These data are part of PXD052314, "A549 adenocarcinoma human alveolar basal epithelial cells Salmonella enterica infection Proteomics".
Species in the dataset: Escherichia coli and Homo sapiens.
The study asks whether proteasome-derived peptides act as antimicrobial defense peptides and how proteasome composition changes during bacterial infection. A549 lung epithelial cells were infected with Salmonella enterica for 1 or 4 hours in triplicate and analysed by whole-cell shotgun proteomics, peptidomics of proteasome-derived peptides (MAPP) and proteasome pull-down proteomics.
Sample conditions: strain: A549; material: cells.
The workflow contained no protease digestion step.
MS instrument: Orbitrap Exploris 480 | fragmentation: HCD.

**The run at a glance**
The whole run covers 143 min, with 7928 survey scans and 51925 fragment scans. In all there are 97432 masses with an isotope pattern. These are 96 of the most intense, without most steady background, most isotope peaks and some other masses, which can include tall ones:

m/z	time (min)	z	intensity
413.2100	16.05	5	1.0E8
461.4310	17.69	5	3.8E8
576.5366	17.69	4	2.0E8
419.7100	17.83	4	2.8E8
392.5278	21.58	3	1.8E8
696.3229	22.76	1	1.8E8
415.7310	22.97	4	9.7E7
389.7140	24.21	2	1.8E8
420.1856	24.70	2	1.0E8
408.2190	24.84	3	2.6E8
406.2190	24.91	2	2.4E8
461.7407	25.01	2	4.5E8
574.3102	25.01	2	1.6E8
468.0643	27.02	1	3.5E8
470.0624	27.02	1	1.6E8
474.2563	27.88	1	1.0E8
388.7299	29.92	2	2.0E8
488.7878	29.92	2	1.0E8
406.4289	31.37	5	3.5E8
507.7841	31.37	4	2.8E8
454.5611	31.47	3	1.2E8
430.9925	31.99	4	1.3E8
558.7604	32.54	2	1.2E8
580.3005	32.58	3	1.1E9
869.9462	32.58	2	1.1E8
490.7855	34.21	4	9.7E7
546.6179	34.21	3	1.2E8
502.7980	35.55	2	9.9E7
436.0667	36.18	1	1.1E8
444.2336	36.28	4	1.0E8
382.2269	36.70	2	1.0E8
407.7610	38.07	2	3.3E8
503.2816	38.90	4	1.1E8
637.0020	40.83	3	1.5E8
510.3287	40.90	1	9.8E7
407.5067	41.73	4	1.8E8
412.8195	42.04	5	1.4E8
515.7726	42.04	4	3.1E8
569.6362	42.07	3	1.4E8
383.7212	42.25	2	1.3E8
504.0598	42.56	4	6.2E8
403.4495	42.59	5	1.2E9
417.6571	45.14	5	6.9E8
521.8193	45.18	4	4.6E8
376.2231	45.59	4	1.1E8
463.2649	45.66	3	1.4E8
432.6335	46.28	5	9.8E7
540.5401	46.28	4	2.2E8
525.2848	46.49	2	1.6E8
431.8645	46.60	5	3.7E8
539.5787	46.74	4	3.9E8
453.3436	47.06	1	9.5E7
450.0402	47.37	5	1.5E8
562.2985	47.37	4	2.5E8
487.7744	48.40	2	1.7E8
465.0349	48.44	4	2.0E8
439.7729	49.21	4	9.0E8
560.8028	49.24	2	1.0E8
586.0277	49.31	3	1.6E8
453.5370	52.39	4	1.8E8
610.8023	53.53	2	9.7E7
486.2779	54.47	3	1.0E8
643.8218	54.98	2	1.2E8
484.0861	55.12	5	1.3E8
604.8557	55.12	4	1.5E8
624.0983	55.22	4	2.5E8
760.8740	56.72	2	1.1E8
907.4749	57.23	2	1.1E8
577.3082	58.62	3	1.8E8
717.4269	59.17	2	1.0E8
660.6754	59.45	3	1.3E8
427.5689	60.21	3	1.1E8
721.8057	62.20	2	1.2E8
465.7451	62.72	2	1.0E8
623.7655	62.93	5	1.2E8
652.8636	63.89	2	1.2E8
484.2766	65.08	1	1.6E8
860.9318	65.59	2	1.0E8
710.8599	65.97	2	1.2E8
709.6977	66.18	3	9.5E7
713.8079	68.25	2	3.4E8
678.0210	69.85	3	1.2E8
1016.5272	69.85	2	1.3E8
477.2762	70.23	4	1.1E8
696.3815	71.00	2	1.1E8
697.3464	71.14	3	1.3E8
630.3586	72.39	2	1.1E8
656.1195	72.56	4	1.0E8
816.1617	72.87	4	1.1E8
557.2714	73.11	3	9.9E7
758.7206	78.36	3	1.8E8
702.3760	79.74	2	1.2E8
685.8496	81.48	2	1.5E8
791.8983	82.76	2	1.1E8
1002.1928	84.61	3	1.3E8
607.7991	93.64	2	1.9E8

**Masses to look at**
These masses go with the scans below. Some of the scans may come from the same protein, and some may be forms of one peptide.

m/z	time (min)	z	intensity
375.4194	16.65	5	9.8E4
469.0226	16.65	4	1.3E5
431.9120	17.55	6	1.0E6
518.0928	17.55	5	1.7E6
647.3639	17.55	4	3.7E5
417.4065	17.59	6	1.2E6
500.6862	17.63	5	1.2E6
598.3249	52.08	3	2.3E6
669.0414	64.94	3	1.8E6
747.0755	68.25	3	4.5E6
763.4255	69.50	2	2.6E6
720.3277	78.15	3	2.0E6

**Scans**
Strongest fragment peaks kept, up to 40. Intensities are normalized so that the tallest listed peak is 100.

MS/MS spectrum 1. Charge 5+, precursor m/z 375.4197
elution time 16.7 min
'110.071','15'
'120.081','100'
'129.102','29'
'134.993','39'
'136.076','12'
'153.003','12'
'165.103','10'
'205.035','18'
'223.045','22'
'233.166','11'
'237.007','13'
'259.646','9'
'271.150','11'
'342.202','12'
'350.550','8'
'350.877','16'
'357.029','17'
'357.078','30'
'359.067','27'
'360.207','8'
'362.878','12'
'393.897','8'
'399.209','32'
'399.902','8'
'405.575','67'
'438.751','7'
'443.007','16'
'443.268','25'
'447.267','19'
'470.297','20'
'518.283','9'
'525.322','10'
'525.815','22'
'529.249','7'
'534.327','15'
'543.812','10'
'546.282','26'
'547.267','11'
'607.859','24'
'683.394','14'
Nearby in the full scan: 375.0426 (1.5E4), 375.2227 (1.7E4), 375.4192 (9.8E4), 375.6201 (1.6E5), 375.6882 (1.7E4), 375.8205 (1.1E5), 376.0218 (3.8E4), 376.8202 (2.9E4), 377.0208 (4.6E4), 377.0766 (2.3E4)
Annotation: 120.08 = imm. F, 405.58 = y10+++, 399.21 = b3, 129.10 = y1-H2O, 546.28 = b4, 443.27 = y11+++, 607.86 = y10++, 525.82 = y9-NH3++, 470.30 = y8++, 447.27 = y4, 534.33 = y9++, 110.07 = imm. H, 683.39 = y6, 342.20 = y6++, 271.15 = b2, 525.32 = y9-H2O++, 518.28 = a4, 529.25 = b4-NH3
Suggested sequence: NRQFLFQKKHVGRSK (prob. 0.99)
From: SUMO-activating enzyme subunit 2 (UBA2, Q9UBT2)

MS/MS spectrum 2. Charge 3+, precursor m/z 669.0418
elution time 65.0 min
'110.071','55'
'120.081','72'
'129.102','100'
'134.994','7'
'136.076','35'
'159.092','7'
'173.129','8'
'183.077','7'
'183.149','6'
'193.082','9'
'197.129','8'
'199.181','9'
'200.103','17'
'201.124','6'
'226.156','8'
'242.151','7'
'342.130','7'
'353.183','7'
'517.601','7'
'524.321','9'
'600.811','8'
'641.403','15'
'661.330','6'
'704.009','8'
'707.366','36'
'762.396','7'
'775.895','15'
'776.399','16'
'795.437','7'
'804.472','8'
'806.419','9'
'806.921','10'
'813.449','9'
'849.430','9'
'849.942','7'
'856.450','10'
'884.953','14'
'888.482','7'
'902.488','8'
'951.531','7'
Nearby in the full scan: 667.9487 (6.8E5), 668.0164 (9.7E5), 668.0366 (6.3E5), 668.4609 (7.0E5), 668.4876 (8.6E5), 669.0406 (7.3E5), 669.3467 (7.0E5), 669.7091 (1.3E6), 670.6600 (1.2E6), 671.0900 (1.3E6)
Annotation: 120.08 = imm. F, 136.08 = imm. Y, 200.10 = b2, 641.40 = y6, 524.32 = internal PKANI, 813.45 = b8, 804.47 = y7, 795.44 = b14++, 353.18 = b4-NH3, 951.53 = y8, 183.08 = b2-NH3
Suggested sequence: AQVAKESVLQFYPKANIV (prob. 0.90)
From: SUMO-activating enzyme subunit 2 (UBA2, Q9UBT2)

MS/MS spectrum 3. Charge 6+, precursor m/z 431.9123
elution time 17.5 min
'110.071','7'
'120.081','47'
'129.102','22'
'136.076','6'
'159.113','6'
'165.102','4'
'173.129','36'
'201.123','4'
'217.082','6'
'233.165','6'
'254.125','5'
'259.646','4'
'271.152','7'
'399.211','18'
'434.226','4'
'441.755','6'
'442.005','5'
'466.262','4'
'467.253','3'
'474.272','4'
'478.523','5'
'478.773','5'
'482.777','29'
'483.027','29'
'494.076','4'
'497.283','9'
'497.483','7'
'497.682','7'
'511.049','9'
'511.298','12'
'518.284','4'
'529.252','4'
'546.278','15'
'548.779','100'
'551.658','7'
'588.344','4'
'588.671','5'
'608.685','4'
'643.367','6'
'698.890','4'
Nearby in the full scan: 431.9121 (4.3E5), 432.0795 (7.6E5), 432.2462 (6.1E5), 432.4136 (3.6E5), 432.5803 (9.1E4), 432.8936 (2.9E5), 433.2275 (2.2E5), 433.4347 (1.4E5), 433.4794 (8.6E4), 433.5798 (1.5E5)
Relative to scan 1, this peptide measures about 713.37 Da heavier. The peaks in common include that scan's b2, b3 and b4. Shifted by that mass, divided by the ion's charge: scan 1's y6++ to 698.89 (y13++ here), y10+++ to 643.37 (y17+++ here).
Annotation: 120.08 = imm. F, 399.21 = b3, 546.28 = b4, 271.15 = b2, 110.07 = imm. H, 551.66 = y15+++, 217.08 = y2-H2O, 643.37 = y17+++, 254.13 = b2-NH3, 698.89 = y13++, 518.28 = a4, 529.25 = b4-NH3, 466.26 = y13+++, 434.23 = y4
Suggested sequence: NRQFLFQKKHVGRSKAQVAKES (prob. 0.90)
From: SUMO-activating enzyme subunit 2 (UBA2, Q9UBT2)

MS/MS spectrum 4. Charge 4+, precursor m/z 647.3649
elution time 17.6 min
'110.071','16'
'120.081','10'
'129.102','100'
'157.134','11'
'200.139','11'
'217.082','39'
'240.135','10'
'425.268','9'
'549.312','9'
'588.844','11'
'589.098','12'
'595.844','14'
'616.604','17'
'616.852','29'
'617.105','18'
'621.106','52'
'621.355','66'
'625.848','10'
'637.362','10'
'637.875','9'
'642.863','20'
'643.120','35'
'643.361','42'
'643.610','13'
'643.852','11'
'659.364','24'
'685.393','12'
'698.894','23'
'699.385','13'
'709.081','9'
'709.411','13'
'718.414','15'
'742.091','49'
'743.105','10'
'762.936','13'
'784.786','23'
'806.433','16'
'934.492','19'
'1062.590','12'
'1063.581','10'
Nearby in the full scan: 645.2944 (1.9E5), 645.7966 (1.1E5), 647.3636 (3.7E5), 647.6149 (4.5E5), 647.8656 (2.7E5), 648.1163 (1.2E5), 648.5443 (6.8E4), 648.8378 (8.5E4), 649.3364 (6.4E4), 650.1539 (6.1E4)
Annotation: 621.36 = y12-H2O++, 742.09 = b19+++, 643.36 = y17+++, 217.08 = y2-H2O, 643.12 = precursor-H2O++++ M+1, 659.36 = b5, 698.89 = y13++, 784.79 = b20+++, 642.86 = precursor-H2O++++, 934.49 = b7, 806.43 = b6, 110.07 = imm. H, 718.41 = b18+++, 595.84 = b9++, 762.94 = y14++, 1062.59 = b8, 685.39 = b17+++, 200.14 = internal KA, 120.08 = imm. F
Suggested sequence: NRQFLFQKKHVGRSKAQVAKES (prob. 0.90)
From: SUMO-activating enzyme subunit 2 (UBA2, Q9UBT2)

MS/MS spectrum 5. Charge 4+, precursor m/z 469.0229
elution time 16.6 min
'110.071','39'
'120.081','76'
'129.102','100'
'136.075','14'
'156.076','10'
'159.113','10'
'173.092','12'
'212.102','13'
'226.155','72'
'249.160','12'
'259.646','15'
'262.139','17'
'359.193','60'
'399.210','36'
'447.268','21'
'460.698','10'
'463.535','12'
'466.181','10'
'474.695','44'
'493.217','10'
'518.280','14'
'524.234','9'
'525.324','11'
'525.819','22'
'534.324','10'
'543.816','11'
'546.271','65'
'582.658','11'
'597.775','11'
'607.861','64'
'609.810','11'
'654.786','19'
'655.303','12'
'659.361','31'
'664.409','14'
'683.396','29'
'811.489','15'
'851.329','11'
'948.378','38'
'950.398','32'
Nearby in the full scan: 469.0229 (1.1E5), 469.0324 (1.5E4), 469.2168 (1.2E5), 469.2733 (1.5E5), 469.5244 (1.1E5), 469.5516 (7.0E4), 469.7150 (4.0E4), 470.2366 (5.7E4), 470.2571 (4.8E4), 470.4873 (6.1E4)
The same neutral mass as scan 1, at another charge and at about the same time. The peaks in common include that scan's b3, y4, y6, y9++ and y10++.
Annotation: 129.10 = y1-H2O, 120.08 = imm. F, 607.86 = y10++, 110.07 = imm. H, 399.21 = b3, 659.36 = b5, 683.40 = y6, 447.27 = y4, 811.49 = y7, 664.41 = y11++, 525.32 = y9-H2O++, 534.32 = y9++
Suggested sequence: NRQFLFQKKHVGRSK (prob. 0.99)
From: SUMO-activating enzyme subunit 2 (UBA2, Q9UBT2)

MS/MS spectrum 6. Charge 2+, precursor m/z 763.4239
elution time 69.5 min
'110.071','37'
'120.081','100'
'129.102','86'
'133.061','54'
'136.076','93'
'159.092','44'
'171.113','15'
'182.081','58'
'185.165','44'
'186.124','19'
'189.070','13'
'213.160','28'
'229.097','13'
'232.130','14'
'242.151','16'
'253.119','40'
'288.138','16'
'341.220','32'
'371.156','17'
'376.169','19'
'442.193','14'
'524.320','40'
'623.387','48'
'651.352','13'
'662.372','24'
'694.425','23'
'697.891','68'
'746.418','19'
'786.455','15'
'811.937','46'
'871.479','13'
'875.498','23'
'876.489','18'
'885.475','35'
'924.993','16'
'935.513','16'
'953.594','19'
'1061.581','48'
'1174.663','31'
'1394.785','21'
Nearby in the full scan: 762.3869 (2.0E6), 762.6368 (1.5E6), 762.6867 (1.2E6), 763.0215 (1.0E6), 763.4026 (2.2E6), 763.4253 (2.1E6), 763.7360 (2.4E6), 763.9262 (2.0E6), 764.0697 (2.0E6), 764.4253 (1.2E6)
Annotation: 120.08 = imm. F, 136.08 = imm. Y, 182.08 = y1, 1061.58 = b9, 623.39 = internal PKANIV, 185.17 = a2, 253.12 = y2, 524.32 = internal PKANI, 341.22 = b3, 1174.66 = b10, 213.16 = b2, 875.50 = y8, 876.49 = b7, 242.15 = internal LQ, 171.11 = internal VA, 651.35 = b5
Suggested sequence: VLQFYPKANIVAY (prob. 0.99)
From: SUMO-activating enzyme subunit 2 (UBA2, Q9UBT2)

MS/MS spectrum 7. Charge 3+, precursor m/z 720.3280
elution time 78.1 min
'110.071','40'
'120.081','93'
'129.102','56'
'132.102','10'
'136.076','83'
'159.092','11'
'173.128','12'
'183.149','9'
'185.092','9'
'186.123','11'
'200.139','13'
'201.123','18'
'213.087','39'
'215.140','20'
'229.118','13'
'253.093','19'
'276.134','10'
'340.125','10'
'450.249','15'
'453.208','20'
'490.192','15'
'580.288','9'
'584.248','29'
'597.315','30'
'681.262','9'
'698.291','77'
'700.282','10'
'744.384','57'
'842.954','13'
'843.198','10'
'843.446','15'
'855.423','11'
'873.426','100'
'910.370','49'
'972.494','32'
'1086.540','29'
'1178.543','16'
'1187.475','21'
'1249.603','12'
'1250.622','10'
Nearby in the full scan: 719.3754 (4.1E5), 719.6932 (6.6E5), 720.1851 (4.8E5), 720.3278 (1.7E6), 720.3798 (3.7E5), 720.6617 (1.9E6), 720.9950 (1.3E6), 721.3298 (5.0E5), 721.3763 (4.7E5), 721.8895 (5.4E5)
Annotation: 873.43 = y6, 120.08 = imm. F, 136.08 = imm. Y, 698.29 = b6, 744.38 = y5, 910.37 = b8, 110.07 = imm. H, 213.09 = internal PD, 972.49 = y7, 597.32 = y4, 1086.54 = y8, 584.25 = b5, 1187.48 = b10, 453.21 = b4, 253.09 = b2, 201.12 = internal SI, 450.25 = y3, 490.19 = internal NPDY, 229.12 = internal VE, 1249.60 = y9, 173.13 = internal SI-CO, 855.42 = y6-H2O, 276.13 = y2-H2O, 340.13 = b3, 580.29 = y4-NH3, 185.09 = internal PD-CO, 681.26 = b6-NH3
Suggested sequence: HDSIMNPDYNVEFFRQF (prob. 0.99)
From: SUMO-activating enzyme subunit 2 (UBA2, Q9UBT2)

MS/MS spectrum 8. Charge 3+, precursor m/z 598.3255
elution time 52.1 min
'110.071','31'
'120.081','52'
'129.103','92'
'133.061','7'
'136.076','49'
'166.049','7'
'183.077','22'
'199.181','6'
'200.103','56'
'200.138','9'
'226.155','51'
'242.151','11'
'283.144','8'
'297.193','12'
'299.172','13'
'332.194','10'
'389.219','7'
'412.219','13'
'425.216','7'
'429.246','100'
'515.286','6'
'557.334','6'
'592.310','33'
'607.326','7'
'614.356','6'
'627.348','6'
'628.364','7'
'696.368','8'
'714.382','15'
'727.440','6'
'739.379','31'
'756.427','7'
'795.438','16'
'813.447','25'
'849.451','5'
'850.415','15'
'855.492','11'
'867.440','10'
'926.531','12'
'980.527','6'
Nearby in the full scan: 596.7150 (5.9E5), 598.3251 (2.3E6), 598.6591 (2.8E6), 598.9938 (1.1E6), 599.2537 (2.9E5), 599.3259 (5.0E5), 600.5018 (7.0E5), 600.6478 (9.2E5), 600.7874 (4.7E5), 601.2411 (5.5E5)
Compared with scan 2, the neutral mass is about 212.15 Da lighter. The peaks in common include scan 2's b2, b8 and b14++. Shifted by that mass: scan 2's y6 to 429.25 (y4 here), y7 to 592.31 (y5 here), y8 to 739.38 (y6 here).
Annotation: 429.25 = y4, 200.10 = b2, 120.08 = imm. F, 226.16 = internal PK, 136.08 = imm. Y, 592.31 = y5, 739.38 = y6, 813.45 = b8, 183.08 = b2-NH3, 795.44 = b14++, 850.42 = y7-NH3, 714.38 = b7, 299.17 = b3, 412.22 = y4-NH3, 926.53 = b9, 297.19 = internal PKA, 242.15 = internal LQ, 867.44 = y7, 332.19 = y3, 200.14 = internal AK, 696.37 = b7-H2O, 133.06 = y1, 389.22 = internal LQF, 980.53 = y8, 627.35 = b6
Suggested sequence: AQVAKESVLQFYPKAN (prob. 0.99)
From: SUMO-activating enzyme subunit 2 (UBA2, Q9UBT2)

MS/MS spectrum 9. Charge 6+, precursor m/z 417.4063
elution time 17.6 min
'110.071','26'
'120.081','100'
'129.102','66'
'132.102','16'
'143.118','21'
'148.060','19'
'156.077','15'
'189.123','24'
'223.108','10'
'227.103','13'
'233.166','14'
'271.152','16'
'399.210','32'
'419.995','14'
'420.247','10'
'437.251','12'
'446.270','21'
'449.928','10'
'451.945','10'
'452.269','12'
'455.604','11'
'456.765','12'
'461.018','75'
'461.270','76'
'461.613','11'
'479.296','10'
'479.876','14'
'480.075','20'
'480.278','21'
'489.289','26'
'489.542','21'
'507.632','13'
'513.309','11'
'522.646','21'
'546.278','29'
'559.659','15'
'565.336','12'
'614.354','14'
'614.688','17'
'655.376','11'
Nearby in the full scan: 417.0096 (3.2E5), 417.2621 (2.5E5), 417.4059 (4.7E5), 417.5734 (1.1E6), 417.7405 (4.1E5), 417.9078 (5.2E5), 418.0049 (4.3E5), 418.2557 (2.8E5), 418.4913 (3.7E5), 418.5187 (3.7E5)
Against scan 3, this peptide measures about 87.04 Da lighter. Recurring here: that scan's b2, b3 and b4. Shifted by that mass, divided by the ion's charge: scan 3's y13++ to 655.38 (y12++ here), y13+++ to 437.25 (y12+++ here), y15+++ to 522.65 (y14+++ here), y17+++ to 614.35 (y16+++ here).
Annotation: 120.08 = imm. F, 399.21 = b3, 546.28 = b4, 110.07 = imm. H, 522.65 = y14+++, 446.27 = y4, 148.06 = y1, 614.69 = y16+++ M+1, 271.15 = b2, 614.35 = y16+++, 437.25 = y12+++, 565.34 = y15+++, 655.38 = y12++
Suggested sequence: NRQFLFQKKHVGRSKAQVAKE (prob. 0.90)
From: SUMO-activating enzyme subunit 2 (UBA2, Q9UBT2)

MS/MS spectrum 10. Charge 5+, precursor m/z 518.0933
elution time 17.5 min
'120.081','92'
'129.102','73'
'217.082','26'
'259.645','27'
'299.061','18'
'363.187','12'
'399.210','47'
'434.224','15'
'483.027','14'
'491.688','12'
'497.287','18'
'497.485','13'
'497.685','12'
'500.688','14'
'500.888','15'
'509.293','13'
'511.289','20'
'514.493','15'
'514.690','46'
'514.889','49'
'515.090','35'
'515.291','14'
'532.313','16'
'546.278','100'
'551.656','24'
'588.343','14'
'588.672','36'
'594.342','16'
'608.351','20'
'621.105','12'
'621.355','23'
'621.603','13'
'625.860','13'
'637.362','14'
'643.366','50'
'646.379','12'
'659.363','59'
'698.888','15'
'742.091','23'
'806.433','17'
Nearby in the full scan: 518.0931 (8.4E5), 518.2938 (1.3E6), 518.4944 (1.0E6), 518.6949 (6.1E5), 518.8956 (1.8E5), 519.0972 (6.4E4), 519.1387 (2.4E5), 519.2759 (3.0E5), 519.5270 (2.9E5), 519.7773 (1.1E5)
The same neutral mass as scan 3, in a different charge state and at about the same time. The peaks in common include scan 3's b3, b4, y4, y13++, y15+++ and y17+++.
Annotation: 546.28 = b4, 120.08 = imm. F, 659.36 = b5, 643.37 = y17+++, 514.89 = precursor-NH3^5 M+1, 399.21 = b3, 514.69 = precursor-NH3^5, 515.09 = precursor-NH3^5 M+2, 217.08 = y2-H2O, 551.66 = y15+++, 742.09 = b19+++, 621.36 = y12-H2O++, 806.43 = b6, 594.34 = y16+++, 698.89 = y13++, 434.22 = y4, 514.49 = precursor-H2O^5, 515.29 = precursor-NH3^5 M+3, 363.19 = y3
Suggested sequence: NRQFLFQKKHVGRSKAQVAKES (prob. 0.90)
From: SUMO-activating enzyme subunit 2 (UBA2, Q9UBT2)

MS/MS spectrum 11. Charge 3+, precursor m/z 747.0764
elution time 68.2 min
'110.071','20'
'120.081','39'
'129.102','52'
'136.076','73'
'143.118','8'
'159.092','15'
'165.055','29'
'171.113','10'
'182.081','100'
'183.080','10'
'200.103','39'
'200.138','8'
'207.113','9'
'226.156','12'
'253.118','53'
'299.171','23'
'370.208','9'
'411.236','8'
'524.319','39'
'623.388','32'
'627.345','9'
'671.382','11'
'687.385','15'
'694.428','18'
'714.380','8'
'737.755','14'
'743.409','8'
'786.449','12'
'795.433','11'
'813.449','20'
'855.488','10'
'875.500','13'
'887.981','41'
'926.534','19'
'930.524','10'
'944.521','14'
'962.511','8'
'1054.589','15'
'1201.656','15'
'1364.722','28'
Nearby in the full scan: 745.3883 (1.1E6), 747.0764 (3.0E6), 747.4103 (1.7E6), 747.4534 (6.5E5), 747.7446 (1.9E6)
Against scan 2, this peptide measures about 234.10 Da heavier. Recurring here: that scan's b2, b8 and b14++. Moved by the same mass: that scan's y6 to 875.50 (y8 here).
Annotation: 182.08 = y1, 136.08 = imm. Y, 253.12 = y2, 887.98 = b16++, 200.10 = b2, 524.32 = internal PKANI, 120.08 = imm. F, 623.39 = internal PKANIV, 1364.72 = b12, 299.17 = b3, 813.45 = b8, 926.53 = b9, 1054.59 = b10, 1201.66 = b11, 944.52 = b17++, 875.50 = y8, 226.16 = internal PK, 795.43 = b14++, 171.11 = internal VA, 370.21 = b4, 627.35 = b6, 714.38 = b7, 143.12 = internal VA-CO, 200.14 = internal AK, 411.24 = internal PKAN, 962.51 = y17-NH3++
Suggested sequence: AQVAKESVLQFYPKANIVAY (prob. 0.99)
From: SUMO-activating enzyme subunit 2 (UBA2, Q9UBT2)

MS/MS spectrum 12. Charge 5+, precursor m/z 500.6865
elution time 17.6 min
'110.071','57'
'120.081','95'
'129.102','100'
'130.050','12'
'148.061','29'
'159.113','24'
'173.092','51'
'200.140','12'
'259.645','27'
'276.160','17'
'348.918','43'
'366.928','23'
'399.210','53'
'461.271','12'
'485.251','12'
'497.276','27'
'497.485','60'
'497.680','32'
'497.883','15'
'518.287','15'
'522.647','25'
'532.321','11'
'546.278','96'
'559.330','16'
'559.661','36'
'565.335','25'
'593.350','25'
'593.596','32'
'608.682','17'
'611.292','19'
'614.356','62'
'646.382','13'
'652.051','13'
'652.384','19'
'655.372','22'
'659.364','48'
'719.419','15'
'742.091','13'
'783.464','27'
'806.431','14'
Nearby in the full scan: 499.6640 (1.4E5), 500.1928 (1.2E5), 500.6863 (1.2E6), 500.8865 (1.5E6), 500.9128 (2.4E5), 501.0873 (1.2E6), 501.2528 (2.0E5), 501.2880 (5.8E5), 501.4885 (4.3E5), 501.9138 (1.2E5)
The same neutral mass as scan 9, in a different charge state and at about the same time. Recurring here: that scan's b3, b4, y1, y12++, y14+++, y15+++ and y16+++.
Annotation: 546.28 = b4, 120.08 = imm. F, 614.36 = y16+++, 110.07 = imm. H, 399.21 = b3, 659.36 = b5, 148.06 = y1, 783.46 = y14++, 565.34 = y15+++, 522.65 = y14+++, 655.37 = y12++, 652.38 = y17+++ M+1, 518.29 = a4, 719.42 = y13++, 806.43 = b6, 652.05 = y17+++, 742.09 = b19+++, 200.14 = internal KA, 130.05 = y1-H2O, 532.32 = internal FQKK
Suggested sequence: NRQFLFQKKHVGRSKAQVAKE (prob. 0.90)
From: SUMO-activating enzyme subunit 2 (UBA2, Q9UBT2)

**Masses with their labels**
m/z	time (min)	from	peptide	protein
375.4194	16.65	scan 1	NRQFLFQKKHVGRSK	UBA2
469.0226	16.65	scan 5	NRQFLFQKKHVGRSK	UBA2
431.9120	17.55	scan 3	NRQFLFQKKHVGRSKAQVAKES	UBA2
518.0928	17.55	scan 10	NRQFLFQKKHVGRSKAQVAKES	UBA2
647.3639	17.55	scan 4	NRQFLFQKKHVGRSKAQVAKES	UBA2
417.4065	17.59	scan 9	NRQFLFQKKHVGRSKAQVAKE	UBA2
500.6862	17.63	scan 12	NRQFLFQKKHVGRSKAQVAKE	UBA2
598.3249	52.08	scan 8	AQVAKESVLQFYPKAN	UBA2
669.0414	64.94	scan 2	AQVAKESVLQFYPKANIV	UBA2
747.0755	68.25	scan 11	AQVAKESVLQFYPKANIVAY	UBA2
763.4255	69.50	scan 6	VLQFYPKANIVAY	UBA2
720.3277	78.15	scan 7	HDSIMNPDYNVEFFRQF	UBA2

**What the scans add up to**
- Scans 1, 2, 3, 4, 5, 6, 7, 8, 9, 10, 11 and 12: 8 peptides of SUMO-activating enzyme subunit 2 (UBA2, Q9UBT2). These scans cover residues 58-109 of its 640 residues.